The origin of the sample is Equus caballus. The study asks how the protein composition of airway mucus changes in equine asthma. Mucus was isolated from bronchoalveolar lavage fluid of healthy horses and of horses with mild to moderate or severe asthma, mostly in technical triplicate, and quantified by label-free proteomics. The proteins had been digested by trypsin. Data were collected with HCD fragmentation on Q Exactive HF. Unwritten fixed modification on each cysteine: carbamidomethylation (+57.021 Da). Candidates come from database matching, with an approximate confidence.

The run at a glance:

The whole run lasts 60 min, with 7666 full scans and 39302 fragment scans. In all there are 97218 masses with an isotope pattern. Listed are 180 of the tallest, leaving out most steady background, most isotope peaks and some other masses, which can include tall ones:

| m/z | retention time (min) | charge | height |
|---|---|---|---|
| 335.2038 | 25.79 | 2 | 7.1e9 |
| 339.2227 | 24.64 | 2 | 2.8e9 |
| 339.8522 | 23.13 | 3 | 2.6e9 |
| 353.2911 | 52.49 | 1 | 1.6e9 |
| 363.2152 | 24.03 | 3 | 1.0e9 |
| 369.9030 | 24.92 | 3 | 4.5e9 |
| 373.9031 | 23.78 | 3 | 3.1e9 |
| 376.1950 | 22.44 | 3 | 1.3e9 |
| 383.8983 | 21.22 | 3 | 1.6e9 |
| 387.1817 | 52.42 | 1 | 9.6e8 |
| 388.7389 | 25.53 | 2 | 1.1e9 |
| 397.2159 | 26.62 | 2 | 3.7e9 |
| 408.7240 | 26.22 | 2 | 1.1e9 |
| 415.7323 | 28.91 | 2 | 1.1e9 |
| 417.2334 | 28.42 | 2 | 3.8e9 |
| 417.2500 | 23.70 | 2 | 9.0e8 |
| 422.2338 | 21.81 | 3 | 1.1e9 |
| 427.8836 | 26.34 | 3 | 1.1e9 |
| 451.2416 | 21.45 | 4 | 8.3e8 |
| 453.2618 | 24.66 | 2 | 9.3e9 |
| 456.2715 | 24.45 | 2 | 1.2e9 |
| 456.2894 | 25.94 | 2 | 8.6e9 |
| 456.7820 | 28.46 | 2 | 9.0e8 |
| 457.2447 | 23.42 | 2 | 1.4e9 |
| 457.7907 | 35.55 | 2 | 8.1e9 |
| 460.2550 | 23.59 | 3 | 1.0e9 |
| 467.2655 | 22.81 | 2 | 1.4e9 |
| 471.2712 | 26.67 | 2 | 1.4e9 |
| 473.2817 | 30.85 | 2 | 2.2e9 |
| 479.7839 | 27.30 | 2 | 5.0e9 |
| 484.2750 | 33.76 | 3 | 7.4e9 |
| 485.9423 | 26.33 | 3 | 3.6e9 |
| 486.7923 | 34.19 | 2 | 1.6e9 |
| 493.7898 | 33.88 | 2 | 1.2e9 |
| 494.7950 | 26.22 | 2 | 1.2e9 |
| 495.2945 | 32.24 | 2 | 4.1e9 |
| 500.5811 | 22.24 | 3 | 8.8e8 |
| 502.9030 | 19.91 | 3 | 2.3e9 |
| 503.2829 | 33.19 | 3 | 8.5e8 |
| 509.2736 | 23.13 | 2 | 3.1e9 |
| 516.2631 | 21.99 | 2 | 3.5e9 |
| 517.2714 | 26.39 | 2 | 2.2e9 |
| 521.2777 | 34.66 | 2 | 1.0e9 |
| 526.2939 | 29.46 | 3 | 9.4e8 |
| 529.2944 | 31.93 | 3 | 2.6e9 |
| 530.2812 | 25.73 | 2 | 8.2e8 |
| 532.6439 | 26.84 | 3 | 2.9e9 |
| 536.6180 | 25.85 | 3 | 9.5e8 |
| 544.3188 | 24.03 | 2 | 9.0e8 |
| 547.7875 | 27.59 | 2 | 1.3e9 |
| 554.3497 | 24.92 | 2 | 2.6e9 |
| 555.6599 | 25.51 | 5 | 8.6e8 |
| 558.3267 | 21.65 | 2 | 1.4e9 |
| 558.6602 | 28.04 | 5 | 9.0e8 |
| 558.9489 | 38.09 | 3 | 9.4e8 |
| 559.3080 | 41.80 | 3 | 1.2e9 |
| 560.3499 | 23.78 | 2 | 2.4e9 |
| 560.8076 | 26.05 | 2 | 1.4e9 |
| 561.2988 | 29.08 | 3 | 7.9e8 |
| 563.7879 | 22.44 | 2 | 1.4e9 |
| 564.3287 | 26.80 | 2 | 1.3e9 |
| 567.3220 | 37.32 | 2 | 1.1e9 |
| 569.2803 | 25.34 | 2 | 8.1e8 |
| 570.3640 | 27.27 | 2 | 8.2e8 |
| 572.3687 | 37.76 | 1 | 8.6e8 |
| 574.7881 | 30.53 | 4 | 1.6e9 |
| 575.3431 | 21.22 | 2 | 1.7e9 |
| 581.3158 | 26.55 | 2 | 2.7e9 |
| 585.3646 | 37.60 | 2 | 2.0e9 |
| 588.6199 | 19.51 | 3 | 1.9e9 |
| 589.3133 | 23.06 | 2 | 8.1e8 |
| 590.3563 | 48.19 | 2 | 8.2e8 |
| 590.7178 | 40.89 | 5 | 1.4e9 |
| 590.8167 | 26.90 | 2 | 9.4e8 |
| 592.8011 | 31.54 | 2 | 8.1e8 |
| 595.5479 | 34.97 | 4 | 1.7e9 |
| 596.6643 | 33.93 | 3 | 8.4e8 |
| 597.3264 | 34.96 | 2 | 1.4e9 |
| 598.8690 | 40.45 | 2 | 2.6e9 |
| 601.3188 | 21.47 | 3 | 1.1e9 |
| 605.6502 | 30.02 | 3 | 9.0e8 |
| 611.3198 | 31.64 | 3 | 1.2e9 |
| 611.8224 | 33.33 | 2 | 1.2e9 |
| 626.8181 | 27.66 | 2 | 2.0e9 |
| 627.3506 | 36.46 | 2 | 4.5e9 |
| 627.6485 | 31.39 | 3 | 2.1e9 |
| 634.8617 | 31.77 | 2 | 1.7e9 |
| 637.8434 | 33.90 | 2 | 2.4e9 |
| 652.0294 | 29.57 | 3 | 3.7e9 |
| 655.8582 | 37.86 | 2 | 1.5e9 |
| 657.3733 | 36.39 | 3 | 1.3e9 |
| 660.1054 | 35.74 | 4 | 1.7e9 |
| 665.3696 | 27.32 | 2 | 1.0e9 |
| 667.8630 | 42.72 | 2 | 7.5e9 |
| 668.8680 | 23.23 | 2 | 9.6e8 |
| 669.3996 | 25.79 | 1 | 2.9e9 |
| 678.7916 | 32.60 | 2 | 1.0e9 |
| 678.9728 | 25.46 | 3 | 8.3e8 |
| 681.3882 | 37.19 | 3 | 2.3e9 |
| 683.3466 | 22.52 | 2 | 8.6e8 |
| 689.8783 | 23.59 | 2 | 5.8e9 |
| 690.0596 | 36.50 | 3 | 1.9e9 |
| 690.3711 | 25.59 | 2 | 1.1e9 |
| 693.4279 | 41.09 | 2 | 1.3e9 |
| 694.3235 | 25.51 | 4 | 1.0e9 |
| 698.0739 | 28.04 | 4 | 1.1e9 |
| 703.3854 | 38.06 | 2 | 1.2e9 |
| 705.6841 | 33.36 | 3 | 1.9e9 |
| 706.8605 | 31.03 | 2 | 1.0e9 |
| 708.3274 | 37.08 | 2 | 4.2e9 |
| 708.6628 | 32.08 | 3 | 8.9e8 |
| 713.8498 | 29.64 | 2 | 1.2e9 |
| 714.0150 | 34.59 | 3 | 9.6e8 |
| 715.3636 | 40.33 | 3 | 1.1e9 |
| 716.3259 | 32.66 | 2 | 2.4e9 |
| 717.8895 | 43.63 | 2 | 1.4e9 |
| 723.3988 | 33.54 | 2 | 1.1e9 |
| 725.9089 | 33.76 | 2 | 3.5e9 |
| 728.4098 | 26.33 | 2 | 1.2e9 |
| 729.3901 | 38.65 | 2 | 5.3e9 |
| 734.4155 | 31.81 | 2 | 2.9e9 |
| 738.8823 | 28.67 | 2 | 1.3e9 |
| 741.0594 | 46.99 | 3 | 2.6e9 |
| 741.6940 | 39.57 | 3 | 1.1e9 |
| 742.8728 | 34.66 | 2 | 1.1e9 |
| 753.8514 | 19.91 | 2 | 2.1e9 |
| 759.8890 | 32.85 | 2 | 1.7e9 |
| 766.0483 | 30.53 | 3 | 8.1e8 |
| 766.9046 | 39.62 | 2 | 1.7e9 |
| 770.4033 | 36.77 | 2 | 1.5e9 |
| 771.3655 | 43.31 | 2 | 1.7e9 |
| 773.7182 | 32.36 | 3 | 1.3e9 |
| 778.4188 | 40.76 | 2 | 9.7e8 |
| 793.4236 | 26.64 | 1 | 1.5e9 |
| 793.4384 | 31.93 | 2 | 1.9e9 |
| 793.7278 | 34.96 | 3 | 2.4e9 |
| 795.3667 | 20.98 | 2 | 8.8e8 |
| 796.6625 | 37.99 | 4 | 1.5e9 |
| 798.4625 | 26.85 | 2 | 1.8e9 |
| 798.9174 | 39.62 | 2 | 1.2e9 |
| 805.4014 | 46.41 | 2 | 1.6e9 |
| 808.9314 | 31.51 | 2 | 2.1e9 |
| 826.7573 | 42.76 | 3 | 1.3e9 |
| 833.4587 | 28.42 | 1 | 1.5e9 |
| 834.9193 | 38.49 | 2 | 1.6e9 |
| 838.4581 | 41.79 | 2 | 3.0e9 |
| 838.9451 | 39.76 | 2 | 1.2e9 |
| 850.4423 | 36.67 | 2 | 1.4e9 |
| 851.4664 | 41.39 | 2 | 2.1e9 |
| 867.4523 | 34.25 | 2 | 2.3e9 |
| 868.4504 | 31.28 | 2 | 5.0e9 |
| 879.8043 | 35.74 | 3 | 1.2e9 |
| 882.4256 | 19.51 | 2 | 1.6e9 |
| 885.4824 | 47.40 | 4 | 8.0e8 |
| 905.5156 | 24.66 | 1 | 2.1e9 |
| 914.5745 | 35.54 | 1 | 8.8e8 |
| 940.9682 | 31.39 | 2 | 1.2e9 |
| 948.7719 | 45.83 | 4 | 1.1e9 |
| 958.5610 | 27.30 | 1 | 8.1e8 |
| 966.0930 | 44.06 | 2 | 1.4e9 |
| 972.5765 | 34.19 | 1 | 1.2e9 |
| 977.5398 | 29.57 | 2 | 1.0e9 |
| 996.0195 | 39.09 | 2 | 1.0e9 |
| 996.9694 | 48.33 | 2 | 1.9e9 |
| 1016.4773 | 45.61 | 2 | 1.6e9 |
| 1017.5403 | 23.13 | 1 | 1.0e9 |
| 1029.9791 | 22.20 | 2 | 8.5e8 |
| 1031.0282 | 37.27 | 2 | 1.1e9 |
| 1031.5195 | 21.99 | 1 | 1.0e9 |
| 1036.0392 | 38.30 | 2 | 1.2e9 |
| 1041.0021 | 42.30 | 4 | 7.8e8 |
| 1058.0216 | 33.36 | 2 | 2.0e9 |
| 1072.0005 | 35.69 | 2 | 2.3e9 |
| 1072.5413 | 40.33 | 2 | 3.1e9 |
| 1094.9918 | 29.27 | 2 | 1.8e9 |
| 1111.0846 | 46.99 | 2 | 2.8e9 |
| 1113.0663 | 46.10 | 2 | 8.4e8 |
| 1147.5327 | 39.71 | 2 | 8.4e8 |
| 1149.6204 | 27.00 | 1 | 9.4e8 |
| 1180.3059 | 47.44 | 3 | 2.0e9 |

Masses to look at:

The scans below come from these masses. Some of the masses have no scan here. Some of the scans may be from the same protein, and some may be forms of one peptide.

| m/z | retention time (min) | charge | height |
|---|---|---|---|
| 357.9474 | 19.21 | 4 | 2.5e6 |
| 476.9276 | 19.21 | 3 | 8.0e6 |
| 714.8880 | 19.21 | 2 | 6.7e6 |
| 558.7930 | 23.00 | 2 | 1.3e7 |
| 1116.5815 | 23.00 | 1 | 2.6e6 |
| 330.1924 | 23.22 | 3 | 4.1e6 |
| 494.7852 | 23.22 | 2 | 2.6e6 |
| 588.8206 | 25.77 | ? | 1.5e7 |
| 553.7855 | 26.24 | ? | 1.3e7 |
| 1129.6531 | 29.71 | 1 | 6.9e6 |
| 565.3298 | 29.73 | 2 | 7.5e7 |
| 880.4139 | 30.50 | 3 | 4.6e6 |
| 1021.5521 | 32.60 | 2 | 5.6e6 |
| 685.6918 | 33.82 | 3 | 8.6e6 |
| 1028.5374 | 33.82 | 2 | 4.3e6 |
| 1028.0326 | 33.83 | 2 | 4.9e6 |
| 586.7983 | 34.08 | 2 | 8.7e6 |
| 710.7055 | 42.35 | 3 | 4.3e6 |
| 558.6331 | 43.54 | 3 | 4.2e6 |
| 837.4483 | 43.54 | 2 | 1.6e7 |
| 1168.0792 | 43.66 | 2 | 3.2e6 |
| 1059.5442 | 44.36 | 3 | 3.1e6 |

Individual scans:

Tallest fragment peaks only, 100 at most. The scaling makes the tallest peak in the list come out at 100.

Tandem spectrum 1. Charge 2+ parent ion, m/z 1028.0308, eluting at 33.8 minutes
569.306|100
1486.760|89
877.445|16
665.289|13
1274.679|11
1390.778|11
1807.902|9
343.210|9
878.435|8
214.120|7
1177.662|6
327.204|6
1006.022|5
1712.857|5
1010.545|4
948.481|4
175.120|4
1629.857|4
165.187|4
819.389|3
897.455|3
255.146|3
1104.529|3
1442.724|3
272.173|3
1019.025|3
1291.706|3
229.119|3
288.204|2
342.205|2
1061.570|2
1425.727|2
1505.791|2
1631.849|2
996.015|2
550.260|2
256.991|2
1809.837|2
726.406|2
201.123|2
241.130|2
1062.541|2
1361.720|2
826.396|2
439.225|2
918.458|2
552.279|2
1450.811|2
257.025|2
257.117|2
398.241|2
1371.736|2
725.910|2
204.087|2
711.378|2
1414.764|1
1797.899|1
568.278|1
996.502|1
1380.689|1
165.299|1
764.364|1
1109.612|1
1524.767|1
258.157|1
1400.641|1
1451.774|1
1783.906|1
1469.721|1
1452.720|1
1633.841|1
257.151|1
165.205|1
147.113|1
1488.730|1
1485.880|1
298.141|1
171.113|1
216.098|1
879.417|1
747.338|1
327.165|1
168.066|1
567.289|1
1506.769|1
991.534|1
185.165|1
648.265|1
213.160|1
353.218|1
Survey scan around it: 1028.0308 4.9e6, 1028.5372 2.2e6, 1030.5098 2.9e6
Leading candidate: TRYEDVNPGLLLDPEAPR
Confidence in the match: confident
Could also be: nothing close
Fragment ions: [(171.11, "internal-GL"), (175.12, "y1"), (201.12, "internal-LD-CO"), (214.12, "internal-VN"), (229.12, "internal-LD"), (241.13, "b2-NH3"), (255.15, "y2-NH3"), (258.16, "b2"), (272.17, "y2"), (298.14, "internal-PEA"), (342.21, "internal-LLD"), (343.21, "y3"), (550.26, "b4"), (552.28, "y5-NH3"), (569.31, "y5"), (648.27, "b5-NH3"), (665.29, "b5"), (747.34, "b6-NH3"), (764.36, "b6"), (1019.03, "parent-H2O 2+"), (1177.66, "y11"), (1274.68, "y12-NH3"), (1291.71, "y12"), (1371.74, "b12"), (1390.78, "y13"), (1469.72, "b13-NH3"), (1486.76, "b13"), (1505.79, "y14"), (1712.86, "b15"), (1783.91, "b16"), (1797.90, "y16")]

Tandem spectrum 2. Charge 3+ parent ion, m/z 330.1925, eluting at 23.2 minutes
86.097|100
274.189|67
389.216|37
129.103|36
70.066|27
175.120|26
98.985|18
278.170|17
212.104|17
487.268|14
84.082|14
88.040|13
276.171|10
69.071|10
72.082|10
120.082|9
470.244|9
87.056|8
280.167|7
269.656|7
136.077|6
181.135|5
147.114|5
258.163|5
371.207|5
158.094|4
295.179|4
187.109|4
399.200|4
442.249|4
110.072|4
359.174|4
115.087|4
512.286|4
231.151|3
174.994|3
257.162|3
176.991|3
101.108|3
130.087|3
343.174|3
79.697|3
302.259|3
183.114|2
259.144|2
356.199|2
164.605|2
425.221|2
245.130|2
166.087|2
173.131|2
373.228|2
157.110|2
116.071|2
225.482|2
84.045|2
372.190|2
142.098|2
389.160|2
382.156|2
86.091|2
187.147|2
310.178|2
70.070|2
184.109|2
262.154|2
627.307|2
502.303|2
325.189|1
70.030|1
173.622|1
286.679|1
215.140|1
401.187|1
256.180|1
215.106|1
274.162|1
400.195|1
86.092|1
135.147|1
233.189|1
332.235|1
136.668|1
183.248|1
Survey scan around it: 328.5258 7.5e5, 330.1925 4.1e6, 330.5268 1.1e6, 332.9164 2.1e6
Leading candidate: KFPNIDVR
Confidence in the match: confident
Could also be: nothing close
Fragment ions: [(70.07, "immonium P"), (72.08, "immonium V"), (84.08, "immonium K-NH3"), (86.10, "immonium L/I"), (87.06, "immonium N"), (88.04, "immonium D"), (101.11, "a1"), (120.08, "immonium F"), (157.11, "y1-H2O"), (158.09, "y1-NH3"), (175.12, "y1"), (184.11, "internal-PN-CO"), (212.10, "internal-PN"), (245.13, "internal-FP"), (256.18, "y2-H2O"), (257.16, "y2-NH3"), (258.16, "b2-H2O"), (259.14, "b2-NH3"), (274.19, "y2"), (276.17, "b2"), (325.19, "internal-PNI"), (356.20, "b3-NH3"), (359.17, "internal-FPN"), (371.21, "y3-H2O"), (372.19, "y3-NH3"), (373.23, "b3"), (389.22, "y3"), (470.24, "b4-NH3"), (487.27, "b4"), (502.30, "y4")]

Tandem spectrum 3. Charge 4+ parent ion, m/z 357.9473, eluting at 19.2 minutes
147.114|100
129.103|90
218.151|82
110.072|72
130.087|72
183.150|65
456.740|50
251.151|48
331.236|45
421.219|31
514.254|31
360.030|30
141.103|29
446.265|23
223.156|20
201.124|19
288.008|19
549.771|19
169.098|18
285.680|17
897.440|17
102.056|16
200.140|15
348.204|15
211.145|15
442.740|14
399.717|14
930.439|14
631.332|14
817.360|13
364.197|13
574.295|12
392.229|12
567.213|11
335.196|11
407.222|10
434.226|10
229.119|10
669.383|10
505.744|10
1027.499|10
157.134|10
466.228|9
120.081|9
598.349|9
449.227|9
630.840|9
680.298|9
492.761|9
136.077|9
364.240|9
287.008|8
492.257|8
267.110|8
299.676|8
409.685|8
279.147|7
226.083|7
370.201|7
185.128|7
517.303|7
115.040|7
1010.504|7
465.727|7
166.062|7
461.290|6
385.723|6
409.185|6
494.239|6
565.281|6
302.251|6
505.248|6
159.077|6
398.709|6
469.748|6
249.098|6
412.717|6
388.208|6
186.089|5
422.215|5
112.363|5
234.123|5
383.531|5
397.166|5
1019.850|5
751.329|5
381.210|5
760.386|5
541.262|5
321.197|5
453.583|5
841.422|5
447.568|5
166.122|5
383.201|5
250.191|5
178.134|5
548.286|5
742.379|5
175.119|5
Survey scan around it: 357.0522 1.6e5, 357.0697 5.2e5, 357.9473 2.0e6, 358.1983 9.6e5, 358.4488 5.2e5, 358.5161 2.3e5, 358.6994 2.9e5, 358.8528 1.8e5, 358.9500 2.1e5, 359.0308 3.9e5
Leading candidate: APLHLHENADLAK
Confidence in the match: confident
Could also be: nothing close
Fragment ions: [(102.06, "immonium E"), (110.07, "immonium H"), (129.10, "y1-H2O"), (130.09, "y1-NH3"), (141.10, "a2"), (147.11, "y1"), (157.13, "internal-LA-CO"), (166.12, "y3 2+"), (169.10, "b2"), (183.15, "internal-PL-CO"), (185.13, "internal-LA"), (186.09, "internal-NA"), (200.14, "y2-H2O"), (201.12, "y2-NH3"), (211.15, "internal-PL"), (218.15, "y2"), (223.16, "internal-LH-CO"), (229.12, "internal-DL"), (249.10, "internal-HE-H2O"), (251.15, "internal-LH"), (267.11, "internal-HE"), (331.24, "y3"), (335.20, "b6 2+"), (348.20, "internal-PLH"), (383.20, "y10 3+"), (388.21, "internal-HLH"), (399.72, "b7 2+"), (446.27, "y4"), (449.23, "y8 2+"), (456.74, "b8 2+"), (461.29, "internal-PLHL"), (492.26, "b9 2+"), (492.76, "b9 2+ iso1"), (494.24, "internal-LHEN"), (517.30, "y5"), (541.26, "b10-NH3 2+"), (549.77, "b10 2+"), (574.30, "y10 2+"), (598.35, "internal-PLHLH"), (630.84, "y11 2+"), (669.38, "b6"), (742.38, "y7-H2O"), (760.39, "y7"), (897.44, "y8")]

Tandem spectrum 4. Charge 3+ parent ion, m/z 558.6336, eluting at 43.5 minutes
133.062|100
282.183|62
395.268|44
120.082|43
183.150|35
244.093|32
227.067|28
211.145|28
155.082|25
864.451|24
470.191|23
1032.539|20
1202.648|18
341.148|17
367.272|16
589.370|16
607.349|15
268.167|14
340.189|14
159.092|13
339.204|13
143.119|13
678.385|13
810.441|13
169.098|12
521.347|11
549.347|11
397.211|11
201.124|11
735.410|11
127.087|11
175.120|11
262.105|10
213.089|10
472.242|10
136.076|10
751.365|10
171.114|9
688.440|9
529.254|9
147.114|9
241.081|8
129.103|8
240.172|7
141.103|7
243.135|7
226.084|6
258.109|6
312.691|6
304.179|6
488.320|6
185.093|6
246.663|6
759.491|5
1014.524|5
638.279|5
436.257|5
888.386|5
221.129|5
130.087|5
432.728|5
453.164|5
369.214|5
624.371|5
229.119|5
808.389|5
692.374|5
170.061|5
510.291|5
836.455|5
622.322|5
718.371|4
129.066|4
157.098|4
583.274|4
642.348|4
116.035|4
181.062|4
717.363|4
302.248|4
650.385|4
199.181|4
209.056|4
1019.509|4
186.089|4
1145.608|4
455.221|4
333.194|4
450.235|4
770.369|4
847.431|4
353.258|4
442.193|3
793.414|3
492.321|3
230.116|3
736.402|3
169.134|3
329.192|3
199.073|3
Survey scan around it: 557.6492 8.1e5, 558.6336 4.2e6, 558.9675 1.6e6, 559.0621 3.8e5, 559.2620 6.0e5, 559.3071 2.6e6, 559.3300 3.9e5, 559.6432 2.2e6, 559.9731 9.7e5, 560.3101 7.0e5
Leading candidate: PLALPDQEPALGPLEN
Confidence in the match: confident
Could also be: nothing close
Fragment ions: [(116.04, "y1-NH3"), (127.09, "internal-GP-CO"), (133.06, "y1"), (141.10, "internal-PA-CO"), (143.12, "internal-LG-CO"), (155.08, "internal-GP"), (169.10, "internal-PA"), (171.11, "internal-LG"), (183.15, "a2"), (185.09, "internal-PD-CO"), (211.15, "b2"), (213.09, "internal-PD"), (230.12, "internal-QE-CO"), (243.14, "internal-LE"), (244.09, "y2-H2O"), (258.11, "internal-QE"), (262.11, "y2"), (268.17, "internal-LGP"), (282.18, "b3"), (339.20, "internal-PALG"), (340.19, "internal-PLE"), (341.15, "internal-PDQ"), (367.27, "a4"), (395.27, "b4"), (397.21, "internal-ALPD"), (436.26, "internal-PALGP"), (455.22, "y4-NH3"), (470.19, "internal-PDQE"), (472.24, "y4"), (492.32, "b5"), (607.35, "b6"), (638.28, "internal-PDQEPA"), (642.35, "y6"), (735.41, "b7"), (793.41, "y8-NH3"), (810.44, "y8"), (836.46, "a8"), (847.43, "b8-NH3"), (864.45, "b8"), (1014.52, "b10-H2O"), (1032.54, "b10"), (1202.65, "b12")]

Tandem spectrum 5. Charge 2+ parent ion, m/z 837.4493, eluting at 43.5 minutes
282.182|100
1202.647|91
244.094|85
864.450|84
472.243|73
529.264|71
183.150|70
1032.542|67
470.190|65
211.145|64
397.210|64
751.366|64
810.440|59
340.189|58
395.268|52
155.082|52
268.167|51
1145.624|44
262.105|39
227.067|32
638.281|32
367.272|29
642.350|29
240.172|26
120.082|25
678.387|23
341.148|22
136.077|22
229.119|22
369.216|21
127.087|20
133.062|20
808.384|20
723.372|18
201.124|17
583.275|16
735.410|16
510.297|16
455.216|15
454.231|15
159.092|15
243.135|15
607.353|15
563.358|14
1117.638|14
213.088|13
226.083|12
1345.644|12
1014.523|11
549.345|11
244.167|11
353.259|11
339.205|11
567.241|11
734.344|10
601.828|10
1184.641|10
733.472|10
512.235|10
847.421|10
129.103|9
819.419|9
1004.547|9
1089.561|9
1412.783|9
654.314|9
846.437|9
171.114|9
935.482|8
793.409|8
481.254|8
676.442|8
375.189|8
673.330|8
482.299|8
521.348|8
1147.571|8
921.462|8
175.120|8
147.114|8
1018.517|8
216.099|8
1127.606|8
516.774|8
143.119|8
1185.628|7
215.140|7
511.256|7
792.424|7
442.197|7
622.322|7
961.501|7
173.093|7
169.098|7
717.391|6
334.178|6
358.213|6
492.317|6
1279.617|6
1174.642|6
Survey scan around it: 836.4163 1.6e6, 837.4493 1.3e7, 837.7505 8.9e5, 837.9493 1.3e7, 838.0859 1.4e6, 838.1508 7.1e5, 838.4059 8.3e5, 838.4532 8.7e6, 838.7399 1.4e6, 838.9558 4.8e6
The same neutral mass as scan 4, in a different charge state and at about the same time. Recurring here: that scan's b8, b10, b12, y1, y2, y4, y6 and y8.
Leading candidate: PLALPDQEPALGPLEN
Confidence in the match: confident
Could also be: nothing close
Fragment ions: [(127.09, "internal-GP-CO"), (133.06, "y1"), (143.12, "internal-LG-CO"), (155.08, "internal-GP"), (169.10, "internal-PA"), (171.11, "internal-LG"), (183.15, "a2"), (211.15, "b2"), (213.09, "internal-PD"), (215.14, "internal-LE-CO"), (243.14, "internal-LE"), (244.09, "y2-H2O"), (262.11, "y2"), (268.17, "internal-LGP"), (282.18, "b3"), (339.21, "internal-PALG"), (340.19, "internal-PLE"), (341.15, "internal-PDQ"), (367.27, "a4"), (375.19, "y3"), (395.27, "b4"), (397.21, "internal-ALPD"), (454.23, "y4-H2O"), (455.22, "y4-NH3"), (470.19, "internal-PDQE"), (472.24, "y4"), (492.32, "b5"), (511.26, "y5-H2O"), (512.24, "y5-NH3"), (529.26, "y5"), (549.35, "internal-PALGPL"), (567.24, "internal-PDQEP"), (607.35, "b6"), (638.28, "internal-PDQEPA"), (642.35, "y6"), (717.39, "b7-H2O"), (735.41, "b7"), (792.42, "y8-H2O"), (793.41, "y8-NH3"), (810.44, "y8"), (846.44, "b8-H2O"), (847.42, "b8-NH3"), (864.45, "b8"), (961.50, "b9"), (1004.55, "a10"), (1014.52, "b10-H2O"), (1032.54, "b10"), (1127.61, "b11-H2O"), (1145.62, "b11"), (1184.64, "b12-H2O"), (1185.63, "b12-NH3"), (1202.65, "b12"), (1279.62, "y12"), (1412.78, "b14")]

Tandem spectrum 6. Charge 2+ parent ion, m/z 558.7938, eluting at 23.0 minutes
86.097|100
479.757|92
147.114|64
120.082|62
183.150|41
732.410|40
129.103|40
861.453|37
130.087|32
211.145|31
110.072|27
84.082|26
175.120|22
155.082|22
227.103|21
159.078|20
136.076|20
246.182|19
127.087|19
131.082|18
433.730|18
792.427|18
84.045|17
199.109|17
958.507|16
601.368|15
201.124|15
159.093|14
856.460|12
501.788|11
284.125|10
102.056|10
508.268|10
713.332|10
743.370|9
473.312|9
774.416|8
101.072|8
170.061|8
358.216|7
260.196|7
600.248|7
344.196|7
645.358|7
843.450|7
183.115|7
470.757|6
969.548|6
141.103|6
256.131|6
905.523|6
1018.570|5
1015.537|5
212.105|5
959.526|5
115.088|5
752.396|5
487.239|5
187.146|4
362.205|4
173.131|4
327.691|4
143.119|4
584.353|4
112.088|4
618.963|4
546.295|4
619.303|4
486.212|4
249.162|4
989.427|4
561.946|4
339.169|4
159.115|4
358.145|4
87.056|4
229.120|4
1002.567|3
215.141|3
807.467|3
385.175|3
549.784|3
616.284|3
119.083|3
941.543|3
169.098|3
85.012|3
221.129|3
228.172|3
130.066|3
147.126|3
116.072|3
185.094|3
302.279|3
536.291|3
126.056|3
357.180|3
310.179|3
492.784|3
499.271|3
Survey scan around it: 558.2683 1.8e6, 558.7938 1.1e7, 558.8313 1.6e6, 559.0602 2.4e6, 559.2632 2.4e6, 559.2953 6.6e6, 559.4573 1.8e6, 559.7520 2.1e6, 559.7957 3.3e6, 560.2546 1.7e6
Leading candidate: TGPEMQNIVK
Confidence in the match: confident
Could also be: nothing close
Fragment ions: [(84.05, "immonium E-H2O"), (84.08, "immonium K-NH3"), (86.10, "immonium L/I"), (87.06, "immonium N"), (101.07, "immonium Q"), (102.06, "immonium E"), (127.09, "internal-GP-CO"), (129.10, "y1-H2O"), (130.09, "y1-NH3"), (131.08, "a2"), (147.11, "y1"), (155.08, "internal-GP"), (159.08, "b2"), (199.11, "internal-PE-CO"), (227.10, "internal-PE"), (228.17, "y2-H2O"), (246.18, "y2"), (256.13, "b3"), (284.13, "internal-GPE"), (357.18, "a4"), (358.15, "internal-PEM"), (385.18, "b4"), (470.76, "y8-H2O 2+"), (473.31, "y4"), (479.76, "y8 2+"), (487.24, "internal-MQNI"), (508.27, "y9 2+"), (549.78, "parent-H2O 2+"), (600.25, "internal-PEMQN"), (601.37, "y5"), (713.33, "internal-PEMQNI"), (732.41, "y6"), (843.45, "y7-H2O"), (861.45, "y7"), (958.51, "y8"), (1015.54, "y9")]

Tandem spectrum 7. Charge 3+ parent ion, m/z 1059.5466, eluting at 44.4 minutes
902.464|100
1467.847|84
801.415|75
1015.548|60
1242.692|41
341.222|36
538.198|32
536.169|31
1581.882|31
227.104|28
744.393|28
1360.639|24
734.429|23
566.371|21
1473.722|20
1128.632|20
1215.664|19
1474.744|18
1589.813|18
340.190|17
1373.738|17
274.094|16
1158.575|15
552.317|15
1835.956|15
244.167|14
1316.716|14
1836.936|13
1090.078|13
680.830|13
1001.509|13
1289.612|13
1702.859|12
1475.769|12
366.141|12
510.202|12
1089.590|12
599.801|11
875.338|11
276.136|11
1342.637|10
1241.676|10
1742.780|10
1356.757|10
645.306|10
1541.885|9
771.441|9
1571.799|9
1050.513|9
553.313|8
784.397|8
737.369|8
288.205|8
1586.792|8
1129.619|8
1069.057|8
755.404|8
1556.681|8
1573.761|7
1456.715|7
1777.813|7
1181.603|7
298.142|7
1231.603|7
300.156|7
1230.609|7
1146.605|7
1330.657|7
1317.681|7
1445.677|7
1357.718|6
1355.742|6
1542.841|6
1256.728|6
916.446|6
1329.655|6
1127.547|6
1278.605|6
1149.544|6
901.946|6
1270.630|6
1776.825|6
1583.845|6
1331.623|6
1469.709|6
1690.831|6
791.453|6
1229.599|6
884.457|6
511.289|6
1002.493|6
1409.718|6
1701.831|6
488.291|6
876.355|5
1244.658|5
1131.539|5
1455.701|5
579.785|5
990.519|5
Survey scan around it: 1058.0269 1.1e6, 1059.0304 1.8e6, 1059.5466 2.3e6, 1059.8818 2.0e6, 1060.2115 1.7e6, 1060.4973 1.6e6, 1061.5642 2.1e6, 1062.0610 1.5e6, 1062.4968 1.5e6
Leading candidate: VGTGLTLCAQGCAAILDTGTSLITGPTEEIR at M+1
Confidence in the match: confident
Could also be: nothing close
Fragment ions: [(288.21, "y2"), (511.29, "b6-H2O"), (744.39, "y6"), (784.40, "b8-H2O"), (801.42, "y7"), (884.46, "y8-H2O"), (902.46, "y8"), (1001.51, "b10"), (1015.55, "y9"), (1128.63, "y10"), (1215.66, "y11"), (1289.61, "b13"), (1316.72, "y12"), (1342.64, "b14-H2O"), (1355.74, "y13-H2O"), (1360.64, "b14"), (1373.74, "y13"), (1455.70, "b15-H2O"), (1456.72, "b15-NH3"), (1473.72, "b15"), (1571.80, "y15-H2O"), (1586.79, "b16"), (1589.81, "y15"), (1701.83, "b17")]

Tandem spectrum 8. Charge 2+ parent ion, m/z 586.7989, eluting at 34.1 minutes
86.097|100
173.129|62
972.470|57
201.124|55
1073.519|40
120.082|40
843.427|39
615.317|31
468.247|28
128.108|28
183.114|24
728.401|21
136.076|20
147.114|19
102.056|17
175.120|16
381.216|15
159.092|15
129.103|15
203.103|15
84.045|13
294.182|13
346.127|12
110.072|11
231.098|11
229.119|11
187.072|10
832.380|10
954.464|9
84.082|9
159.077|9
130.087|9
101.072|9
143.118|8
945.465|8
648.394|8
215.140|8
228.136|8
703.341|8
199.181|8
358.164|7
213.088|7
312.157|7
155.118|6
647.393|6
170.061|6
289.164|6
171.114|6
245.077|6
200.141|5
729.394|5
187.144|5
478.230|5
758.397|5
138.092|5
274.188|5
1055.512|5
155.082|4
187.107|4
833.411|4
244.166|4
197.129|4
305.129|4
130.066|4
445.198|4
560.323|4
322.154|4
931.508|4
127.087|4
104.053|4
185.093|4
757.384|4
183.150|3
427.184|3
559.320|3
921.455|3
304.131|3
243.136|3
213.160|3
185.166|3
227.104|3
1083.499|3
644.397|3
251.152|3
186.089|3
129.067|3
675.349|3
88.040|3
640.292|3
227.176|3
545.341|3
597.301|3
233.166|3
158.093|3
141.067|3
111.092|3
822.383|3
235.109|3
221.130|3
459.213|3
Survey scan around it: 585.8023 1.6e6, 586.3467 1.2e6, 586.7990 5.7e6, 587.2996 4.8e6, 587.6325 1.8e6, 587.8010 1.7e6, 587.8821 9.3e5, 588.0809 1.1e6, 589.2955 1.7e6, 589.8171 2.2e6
Leading candidate: VTEDLFSSFK
Confidence in the match: confident
Could also be: nothing close
Fragment ions: [(84.05, "immonium E-H2O"), (84.08, "immonium K-NH3"), (86.10, "immonium L/I"), (88.04, "immonium D"), (102.06, "immonium E"), (120.08, "immonium F"), (129.10, "y1-H2O"), (130.09, "y1-NH3"), (147.11, "y1"), (173.13, "a2"), (183.11, "b2-H2O"), (201.12, "b2"), (203.10, "internal-TE-CO"), (213.09, "internal-TE-H2O"), (229.12, "internal-DL"), (231.10, "internal-TE"), (235.11, "internal-FS"), (245.08, "internal-ED"), (294.18, "y2"), (312.16, "b3-H2O"), (346.13, "internal-TED"), (358.16, "internal-EDL"), (381.22, "y3"), (427.18, "b4-H2O"), (445.20, "b4"), (459.21, "internal-TEDL"), (468.25, "y4"), (478.23, "y8-NH3 2+"), (597.30, "y5-H2O"), (615.32, "y5"), (728.40, "y6"), (843.43, "y7"), (954.46, "y8-H2O"), (972.47, "y8"), (1055.51, "y9-H2O"), (1073.52, "y9")]

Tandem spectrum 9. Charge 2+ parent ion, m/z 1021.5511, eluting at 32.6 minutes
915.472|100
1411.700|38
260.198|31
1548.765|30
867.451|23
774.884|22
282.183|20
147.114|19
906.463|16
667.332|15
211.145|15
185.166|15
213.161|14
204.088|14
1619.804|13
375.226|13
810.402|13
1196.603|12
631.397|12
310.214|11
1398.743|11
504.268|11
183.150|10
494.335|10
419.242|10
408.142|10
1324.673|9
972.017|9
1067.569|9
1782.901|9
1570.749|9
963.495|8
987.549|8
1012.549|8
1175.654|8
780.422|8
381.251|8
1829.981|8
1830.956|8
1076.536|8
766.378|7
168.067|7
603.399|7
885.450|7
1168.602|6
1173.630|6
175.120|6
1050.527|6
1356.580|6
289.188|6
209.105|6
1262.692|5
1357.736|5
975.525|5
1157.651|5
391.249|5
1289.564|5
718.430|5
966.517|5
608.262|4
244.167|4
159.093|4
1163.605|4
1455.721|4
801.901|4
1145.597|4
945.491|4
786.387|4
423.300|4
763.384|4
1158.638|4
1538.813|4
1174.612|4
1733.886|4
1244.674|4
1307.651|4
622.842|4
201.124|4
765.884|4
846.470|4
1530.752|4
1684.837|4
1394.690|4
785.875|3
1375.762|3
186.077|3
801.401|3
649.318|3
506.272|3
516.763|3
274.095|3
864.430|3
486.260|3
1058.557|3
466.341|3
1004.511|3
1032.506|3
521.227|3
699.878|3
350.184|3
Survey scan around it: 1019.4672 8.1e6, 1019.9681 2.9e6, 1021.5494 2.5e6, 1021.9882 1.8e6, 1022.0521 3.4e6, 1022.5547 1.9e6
Leading candidate: VLPLAHSQETVSLYEDLK
Confidence in the match: confident
Could also be: nothing close
Fragment ions: [(147.11, "y1"), (183.15, "internal-LP-CO"), (185.17, "a2"), (201.12, "internal-TV"), (209.11, "internal-AH"), (211.15, "internal-LP"), (213.16, "b2"), (260.20, "y2"), (282.18, "internal-PLA"), (310.21, "b3"), (375.23, "y3"), (408.14, "internal-YED"), (419.24, "internal-PLAH"), (423.30, "b4"), (466.34, "a5"), (486.26, "y4-H2O"), (494.34, "b5"), (504.27, "y4"), (506.27, "internal-PLAHS"), (521.23, "internal-LYED"), (603.40, "a6"), (622.84, "b12-H2O 2+"), (631.40, "b6"), (649.32, "y5-H2O"), (667.33, "y5"), (718.43, "b7"), (763.38, "y6-NH3"), (765.88, "y13-H2O 2+"), (766.38, "y13-NH3 2+"), (774.88, "y13 2+"), (780.42, "y6"), (801.40, "y14-H2O 2+"), (801.90, "y14-H2O 2+ iso1"), (810.40, "y14 2+"), (867.45, "y7"), (906.46, "y16-H2O 2+"), (915.47, "y16 2+"), (963.50, "y17-NH3 2+"), (966.52, "y8"), (972.02, "y17 2+"), (975.53, "b9"), (1012.55, "parent-H2O 2+"), (1050.53, "y9-NH3"), (1058.56, "b10-H2O"), (1067.57, "y9"), (1157.65, "b11-H2O"), (1175.65, "b11"), (1196.60, "y10"), (1244.67, "b12-H2O"), (1262.69, "b12"), (1307.65, "y11-NH3"), (1324.67, "y11"), (1375.76, "b13"), (1394.69, "y12-NH3"), (1411.70, "y12"), (1530.75, "y13-H2O"), (1538.81, "b14"), (1548.77, "y13"), (1619.80, "y14"), (1782.90, "b16")]

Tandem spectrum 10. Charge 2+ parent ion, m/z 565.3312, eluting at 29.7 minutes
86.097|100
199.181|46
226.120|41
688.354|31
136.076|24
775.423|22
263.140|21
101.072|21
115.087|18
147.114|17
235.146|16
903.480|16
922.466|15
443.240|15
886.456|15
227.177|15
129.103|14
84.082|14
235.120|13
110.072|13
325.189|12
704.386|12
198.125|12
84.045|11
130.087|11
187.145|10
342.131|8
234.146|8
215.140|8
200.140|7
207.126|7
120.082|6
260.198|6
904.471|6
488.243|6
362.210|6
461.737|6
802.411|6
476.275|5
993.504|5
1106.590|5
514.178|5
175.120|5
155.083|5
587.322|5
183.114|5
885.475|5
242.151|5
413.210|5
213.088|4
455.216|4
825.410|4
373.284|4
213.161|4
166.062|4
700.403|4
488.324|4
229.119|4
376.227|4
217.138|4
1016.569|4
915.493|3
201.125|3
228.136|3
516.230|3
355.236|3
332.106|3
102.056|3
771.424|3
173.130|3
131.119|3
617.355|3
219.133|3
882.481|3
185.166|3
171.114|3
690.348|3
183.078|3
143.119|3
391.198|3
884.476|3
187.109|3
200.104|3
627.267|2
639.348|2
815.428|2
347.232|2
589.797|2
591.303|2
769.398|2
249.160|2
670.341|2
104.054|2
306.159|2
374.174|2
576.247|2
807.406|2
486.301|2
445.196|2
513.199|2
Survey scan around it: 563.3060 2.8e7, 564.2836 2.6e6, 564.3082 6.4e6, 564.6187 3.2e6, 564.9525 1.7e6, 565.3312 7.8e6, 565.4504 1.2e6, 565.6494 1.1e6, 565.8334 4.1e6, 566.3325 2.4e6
Leading candidate: LLQASEDLLK
Confidence in the match: confident
Could also be: nothing close
Fragment ions: [(84.05, "immonium E-H2O"), (84.08, "immonium K-NH3"), (86.10, "immonium L/I"), (101.07, "immonium Q"), (102.06, "immonium E"), (129.10, "y1-H2O"), (130.09, "y1-NH3"), (147.11, "y1"), (199.18, "a2"), (227.18, "b2"), (260.20, "y2"), (355.24, "b3"), (373.28, "y3"), (443.24, "y8-H2O 2+"), (445.20, "internal-SEDL"), (617.36, "y5"), (704.39, "y6"), (775.42, "y7"), (885.48, "y8-H2O"), (886.46, "y8-NH3"), (903.48, "y8"), (1016.57, "y9")]

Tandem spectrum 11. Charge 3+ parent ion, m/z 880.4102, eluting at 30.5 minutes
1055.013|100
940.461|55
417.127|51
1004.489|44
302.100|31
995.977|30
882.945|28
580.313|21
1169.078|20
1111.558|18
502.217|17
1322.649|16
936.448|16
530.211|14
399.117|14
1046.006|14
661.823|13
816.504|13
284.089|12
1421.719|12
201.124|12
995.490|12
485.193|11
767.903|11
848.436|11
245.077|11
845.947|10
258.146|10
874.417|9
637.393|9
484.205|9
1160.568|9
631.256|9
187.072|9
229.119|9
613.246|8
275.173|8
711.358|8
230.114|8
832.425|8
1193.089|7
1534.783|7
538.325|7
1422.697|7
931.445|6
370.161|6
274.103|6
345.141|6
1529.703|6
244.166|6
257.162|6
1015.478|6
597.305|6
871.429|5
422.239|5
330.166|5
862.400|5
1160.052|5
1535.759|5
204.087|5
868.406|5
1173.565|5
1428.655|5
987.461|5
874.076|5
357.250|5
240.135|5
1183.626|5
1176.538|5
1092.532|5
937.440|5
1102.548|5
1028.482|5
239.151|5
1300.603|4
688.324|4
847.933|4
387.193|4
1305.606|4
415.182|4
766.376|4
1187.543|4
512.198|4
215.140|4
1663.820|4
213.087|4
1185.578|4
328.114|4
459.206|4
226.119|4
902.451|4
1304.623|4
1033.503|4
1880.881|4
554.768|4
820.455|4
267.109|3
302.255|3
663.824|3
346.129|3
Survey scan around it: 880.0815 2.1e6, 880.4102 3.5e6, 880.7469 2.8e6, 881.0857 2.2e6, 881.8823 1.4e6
Leading candidate: DGEDLTQDTELVETRPSGDGTFQK at M+1
Confidence in the match: confident
Could also be: nothing close
Fragment ions: [(187.07, "internal-GE"), (201.12, "internal-DL-CO"), (215.14, "internal-LT"), (229.12, "internal-DL"), (230.11, "internal-TQ"), (245.08, "internal-ED"), (257.16, "y2-H2O"), (258.15, "y2-NH3"), (274.10, "a3"), (275.17, "y2"), (284.09, "b3-H2O"), (302.10, "b3"), (328.11, "internal-DTE-H2O"), (330.17, "internal-DLT"), (345.14, "internal-TQD"), (346.13, "internal-DTE"), (399.12, "b4-H2O"), (415.18, "internal-GEDL"), (417.13, "b4"), (422.24, "y3"), (502.22, "a5"), (512.20, "b5-H2O"), (530.21, "b5"), (580.31, "y5"), (597.31, "y11 2+"), (613.25, "b6-H2O"), (631.26, "b6"), (661.82, "y12 2+"), (711.36, "y13 2+"), (767.90, "y14 2+"), (832.43, "y15 2+"), (874.08, "parent-H2O 3+"), (874.42, "parent-NH3 3+"), (882.95, "y16 2+"), (931.45, "y17-H2O 2+"), (936.45, "y9"), (940.46, "y17 2+"), (995.49, "y18-H2O 2+"), (995.98, "y18-NH3 2+"), (1004.49, "y18 2+"), (1046.01, "y19-H2O 2+"), (1055.01, "y19 2+"), (1092.53, "y10"), (1102.55, "y20-H2O 2+"), (1111.56, "y20 2+"), (1160.05, "y21-H2O 2+"), (1160.57, "y21-NH3 2+"), (1169.08, "y21 2+"), (1304.62, "y12-H2O"), (1305.61, "y12-NH3"), (1322.65, "y12"), (1421.72, "y13"), (1534.78, "y14"), (1663.82, "y15")]

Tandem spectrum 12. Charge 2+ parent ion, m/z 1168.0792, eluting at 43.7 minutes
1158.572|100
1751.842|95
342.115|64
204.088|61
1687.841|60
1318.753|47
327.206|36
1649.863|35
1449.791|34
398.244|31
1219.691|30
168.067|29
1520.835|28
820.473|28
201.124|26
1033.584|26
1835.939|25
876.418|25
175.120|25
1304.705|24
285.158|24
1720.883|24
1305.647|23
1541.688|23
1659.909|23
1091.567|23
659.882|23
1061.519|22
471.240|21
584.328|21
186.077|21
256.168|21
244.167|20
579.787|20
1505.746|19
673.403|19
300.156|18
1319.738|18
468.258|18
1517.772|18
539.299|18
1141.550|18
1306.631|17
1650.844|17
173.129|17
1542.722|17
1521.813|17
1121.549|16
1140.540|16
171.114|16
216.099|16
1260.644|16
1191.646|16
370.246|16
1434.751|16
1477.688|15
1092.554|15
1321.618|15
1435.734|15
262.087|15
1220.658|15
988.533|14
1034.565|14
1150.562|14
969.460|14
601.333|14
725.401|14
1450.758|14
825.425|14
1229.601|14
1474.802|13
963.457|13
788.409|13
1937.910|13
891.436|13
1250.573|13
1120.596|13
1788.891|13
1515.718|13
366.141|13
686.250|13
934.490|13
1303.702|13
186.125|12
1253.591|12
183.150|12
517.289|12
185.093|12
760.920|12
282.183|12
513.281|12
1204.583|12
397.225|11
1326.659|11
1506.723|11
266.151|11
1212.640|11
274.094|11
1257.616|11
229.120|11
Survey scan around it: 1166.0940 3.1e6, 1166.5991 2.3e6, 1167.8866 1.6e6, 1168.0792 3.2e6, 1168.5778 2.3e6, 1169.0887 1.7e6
Leading candidate: AALAAWPLGYAEWM(+15.99)DGQLVEK
Confidence in the match: probable
Could also be: nothing close
Fragment ions: [(256.17, "b3"), (327.21, "b4"), (370.25, "a5"), (398.24, "b5"), (584.33, "b6"), (673.40, "y6"), (788.41, "y7"), (876.42, "y15 2+"), (969.46, "y16 2+"), (1121.55, "y9"), (1250.57, "y10"), (1257.62, "y11-CH4SO"), (1321.62, "y11"), (1541.69, "y13"), (1687.84, "y15-CH4SO"), (1751.84, "y15"), (1937.91, "y16")]

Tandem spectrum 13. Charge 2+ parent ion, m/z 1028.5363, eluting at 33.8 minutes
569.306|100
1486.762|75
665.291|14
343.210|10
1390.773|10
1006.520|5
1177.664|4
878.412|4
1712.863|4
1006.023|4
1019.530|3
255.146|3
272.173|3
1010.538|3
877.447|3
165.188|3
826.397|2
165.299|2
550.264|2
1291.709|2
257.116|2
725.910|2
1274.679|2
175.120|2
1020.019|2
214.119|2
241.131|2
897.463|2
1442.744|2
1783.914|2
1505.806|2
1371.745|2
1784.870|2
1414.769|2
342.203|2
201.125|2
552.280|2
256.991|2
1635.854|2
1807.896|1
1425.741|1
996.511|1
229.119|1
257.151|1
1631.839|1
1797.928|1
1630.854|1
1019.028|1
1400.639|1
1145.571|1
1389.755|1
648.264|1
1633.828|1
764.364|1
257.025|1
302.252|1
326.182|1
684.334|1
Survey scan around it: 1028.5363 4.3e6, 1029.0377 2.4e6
Leading candidate: TRYEDVNPGLLLDPEAPR at M+1
Confidence in the match: confident
Could also be: nothing close
Fragment ions: [(175.12, "y1"), (201.13, "internal-LD-CO"), (214.12, "internal-VN"), (229.12, "internal-LD"), (241.13, "b2-NH3"), (255.15, "y2-NH3"), (272.17, "y2"), (326.18, "y3-NH3"), (342.20, "internal-LLD"), (343.21, "y3"), (550.26, "b4"), (552.28, "y5-NH3"), (569.31, "y5"), (648.26, "b5-NH3"), (665.29, "b5"), (684.33, "y6"), (764.36, "b6"), (878.41, "b7"), (1019.03, "parent-H2O 2+"), (1019.53, "parent-NH3 2+"), (1145.57, "b10"), (1177.66, "y11"), (1274.68, "y12-NH3"), (1291.71, "y12"), (1371.75, "b12"), (1390.77, "y13"), (1486.76, "b13"), (1505.81, "y14"), (1712.86, "b15"), (1783.91, "b16"), (1797.93, "y16")]

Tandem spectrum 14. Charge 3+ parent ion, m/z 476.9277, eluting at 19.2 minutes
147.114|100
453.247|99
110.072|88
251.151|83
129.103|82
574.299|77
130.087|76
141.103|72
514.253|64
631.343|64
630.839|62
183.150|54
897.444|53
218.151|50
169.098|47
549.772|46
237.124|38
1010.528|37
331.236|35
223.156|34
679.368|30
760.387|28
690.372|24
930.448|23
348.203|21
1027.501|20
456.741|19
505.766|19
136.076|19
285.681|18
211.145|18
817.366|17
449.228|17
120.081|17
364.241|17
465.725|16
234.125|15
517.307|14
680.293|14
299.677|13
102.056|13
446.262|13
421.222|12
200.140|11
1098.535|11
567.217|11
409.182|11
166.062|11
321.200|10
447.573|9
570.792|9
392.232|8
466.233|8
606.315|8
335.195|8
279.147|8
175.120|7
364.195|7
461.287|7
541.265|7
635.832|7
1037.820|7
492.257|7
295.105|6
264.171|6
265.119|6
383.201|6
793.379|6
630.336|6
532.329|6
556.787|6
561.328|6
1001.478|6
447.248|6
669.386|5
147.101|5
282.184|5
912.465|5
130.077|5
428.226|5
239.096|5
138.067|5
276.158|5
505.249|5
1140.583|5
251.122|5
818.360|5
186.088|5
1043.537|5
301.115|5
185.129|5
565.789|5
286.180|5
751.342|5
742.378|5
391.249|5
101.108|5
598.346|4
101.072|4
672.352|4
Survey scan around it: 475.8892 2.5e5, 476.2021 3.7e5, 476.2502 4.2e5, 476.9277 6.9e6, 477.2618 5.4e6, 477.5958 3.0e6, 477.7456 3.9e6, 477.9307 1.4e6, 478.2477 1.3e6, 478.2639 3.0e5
The same neutral mass as scan 3, at another charge and at about the same time. The peaks in common include scan 3's y4, y5, y7, y8, y8 2+, y10 2+, y10 3+ and y11 2+.
Leading candidate: APLHLHENADLAK
Confidence in the match: confident
Could also be: nothing close
Fragment ions: [(101.11, "immonium K"), (102.06, "immonium E"), (110.07, "immonium H"), (129.10, "y1-H2O"), (130.09, "y1-NH3"), (141.10, "a2"), (147.11, "y1"), (169.10, "b2"), (183.15, "internal-PL-CO"), (185.13, "internal-LA"), (186.09, "internal-NA"), (200.14, "y2-H2O"), (211.15, "internal-PL"), (218.15, "y2"), (223.16, "internal-LH-CO"), (251.15, "internal-LH"), (264.17, "b3-H2O"), (282.18, "b3"), (301.12, "internal-NAD"), (331.24, "y3"), (335.20, "b6 2+"), (348.20, "internal-PLH"), (383.20, "y10 3+"), (446.26, "y4"), (449.23, "y8 2+"), (453.25, "y12 3+"), (456.74, "b8 2+"), (461.29, "internal-PLHL"), (492.26, "b9 2+"), (505.77, "y9 2+"), (517.31, "y5"), (532.33, "b5"), (541.27, "b10-NH3 2+"), (549.77, "b10 2+"), (565.79, "y10-NH3 2+"), (574.30, "y10 2+"), (598.35, "internal-PLHLH"), (606.32, "b11 2+"), (630.84, "y11 2+"), (631.34, "y6"), (669.39, "b6"), (679.37, "y12 2+"), (742.38, "y7-H2O"), (760.39, "y7"), (897.44, "y8"), (912.47, "b8"), (1010.53, "y9"), (1098.54, "b10")]

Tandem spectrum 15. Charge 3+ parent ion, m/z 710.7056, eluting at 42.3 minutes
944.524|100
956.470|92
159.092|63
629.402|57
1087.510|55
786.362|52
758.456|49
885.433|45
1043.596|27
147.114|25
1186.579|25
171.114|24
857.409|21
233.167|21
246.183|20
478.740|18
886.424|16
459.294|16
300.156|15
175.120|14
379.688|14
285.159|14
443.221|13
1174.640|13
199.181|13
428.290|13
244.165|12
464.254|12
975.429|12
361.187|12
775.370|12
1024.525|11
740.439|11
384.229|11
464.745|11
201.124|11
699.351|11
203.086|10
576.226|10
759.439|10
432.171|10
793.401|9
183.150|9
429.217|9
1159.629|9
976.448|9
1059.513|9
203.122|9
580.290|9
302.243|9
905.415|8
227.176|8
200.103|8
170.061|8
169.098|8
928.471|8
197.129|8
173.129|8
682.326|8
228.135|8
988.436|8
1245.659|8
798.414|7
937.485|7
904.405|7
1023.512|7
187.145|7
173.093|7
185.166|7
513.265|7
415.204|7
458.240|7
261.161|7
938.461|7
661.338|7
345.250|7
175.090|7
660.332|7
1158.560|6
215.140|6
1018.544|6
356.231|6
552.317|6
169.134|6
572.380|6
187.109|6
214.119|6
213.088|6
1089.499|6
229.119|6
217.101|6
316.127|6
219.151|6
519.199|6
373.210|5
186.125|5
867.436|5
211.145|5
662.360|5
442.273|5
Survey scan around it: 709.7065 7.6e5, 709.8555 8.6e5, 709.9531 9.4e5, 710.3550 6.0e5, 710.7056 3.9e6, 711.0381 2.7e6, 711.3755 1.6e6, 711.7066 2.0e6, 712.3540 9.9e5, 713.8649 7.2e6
Leading candidate: YMHSGPIVAMVWEGLNVVK
Confidence in the match: confident
Could also be: nothing close
Fragment ions: [(147.11, "y1"), (159.09, "immonium W"), (171.11, "internal-VA"), (173.13, "y3 2+"), (175.09, "internal-AM-CO"), (183.15, "internal-PI-CO"), (186.13, "internal-NV-CO"), (203.09, "internal-AM"), (211.15, "internal-PI"), (214.12, "internal-NV"), (228.14, "internal-LN"), (246.18, "y2"), (285.16, "internal-GLN"), (300.16, "internal-EGL"), (345.25, "y3"), (432.17, "b3"), (442.27, "y4-NH3"), (443.22, "b8 2+"), (459.29, "y4"), (464.25, "y8-NH3 2+"), (478.74, "b9 2+"), (519.20, "b4"), (572.38, "y5"), (576.23, "b5"), (629.40, "y6"), (740.44, "y7-H2O"), (786.36, "b7"), (885.43, "b8"), (928.47, "a9"), (938.46, "b9-H2O"), (944.52, "y8"), (956.47, "b9"), (1043.60, "y9"), (1059.51, "a10"), (1087.51, "b10"), (1174.64, "y10"), (1186.58, "b11"), (1245.66, "y11")]

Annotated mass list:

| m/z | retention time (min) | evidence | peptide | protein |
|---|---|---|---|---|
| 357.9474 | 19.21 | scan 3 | APLHLHENADLAK | NCKAP1L |
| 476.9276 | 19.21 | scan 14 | APLHLHENADLAK | NCKAP1L |
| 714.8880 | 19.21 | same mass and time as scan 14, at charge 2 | APLHLHENADLAK | NCKAP1L |
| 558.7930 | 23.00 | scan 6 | TGPEMQNIVK | MINPP1 |
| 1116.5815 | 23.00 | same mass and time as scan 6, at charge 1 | TGPEMQNIVK | MINPP1 |
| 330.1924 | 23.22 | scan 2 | KFPNIDVR | NCKAP1L |
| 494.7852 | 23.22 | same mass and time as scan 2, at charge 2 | KFPNIDVR | NCKAP1L |
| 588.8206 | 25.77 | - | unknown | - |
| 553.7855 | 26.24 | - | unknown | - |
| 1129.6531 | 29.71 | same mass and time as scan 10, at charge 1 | LLQASEDLLK | NME2 |
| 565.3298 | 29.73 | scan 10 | LLQASEDLLK | NME2 |
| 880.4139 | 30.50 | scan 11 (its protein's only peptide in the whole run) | DGEDLTQDTELVETRPSGDGTFQK at M+1 | Ig-like domain-containing protein (A0A3Q2I6K2) (rests on one peptide) |
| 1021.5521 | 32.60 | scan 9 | VLPLAHSQETVSLYEDLK | MINPP1 |
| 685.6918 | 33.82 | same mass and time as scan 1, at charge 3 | TRYEDVNPGLLLDPEAPR | MINPP1 |
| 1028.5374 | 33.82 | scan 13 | TRYEDVNPGLLLDPEAPR at M+1 | MINPP1 |
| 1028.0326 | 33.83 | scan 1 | TRYEDVNPGLLLDPEAPR | MINPP1 |
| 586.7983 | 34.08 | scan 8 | VTEDLFSSFK | NCKAP1L |
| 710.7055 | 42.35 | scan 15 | YMHSGPIVAMVWEGLNVVK | NME2 |
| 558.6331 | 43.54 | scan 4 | PLALPDQEPALGPLEN | APOA4 |
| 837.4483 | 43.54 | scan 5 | PLALPDQEPALGPLEN | APOA4 |
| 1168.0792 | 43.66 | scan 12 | AALAAWPLGYAEWM(+15.99)DGQLVEK | MINPP1 |
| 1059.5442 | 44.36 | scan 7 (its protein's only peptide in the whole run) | VGTGLTLCAQGCAAILDTGTSLITGPTEEIR at M+1 | NAPSA (rests on one peptide) |

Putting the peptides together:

- Scans 1, 6, 9, 12 and 13: 4 peptides of Multiple inositol polyphosphate phosphatase 1 (MINPP1, A0A9L0TIY7). These scans cover residues 52-69, 130-150, 255-264 and 443-460 of its 559 residues.
- Scans 2, 3, 8 and 14: 3 peptides of NCK associated protein 1 like (NCKAP1L, A0A9L0SB12). These scans cover residues 109-116, 352-361 and 549-561 of its 1182 residues.
- Scans 10 and 15: 2 peptides of Nucleoside diphosphate kinase (NME2, A0A9L0SKQ6). These scans cover residues 303-312 and 330-348 of its 415 residues.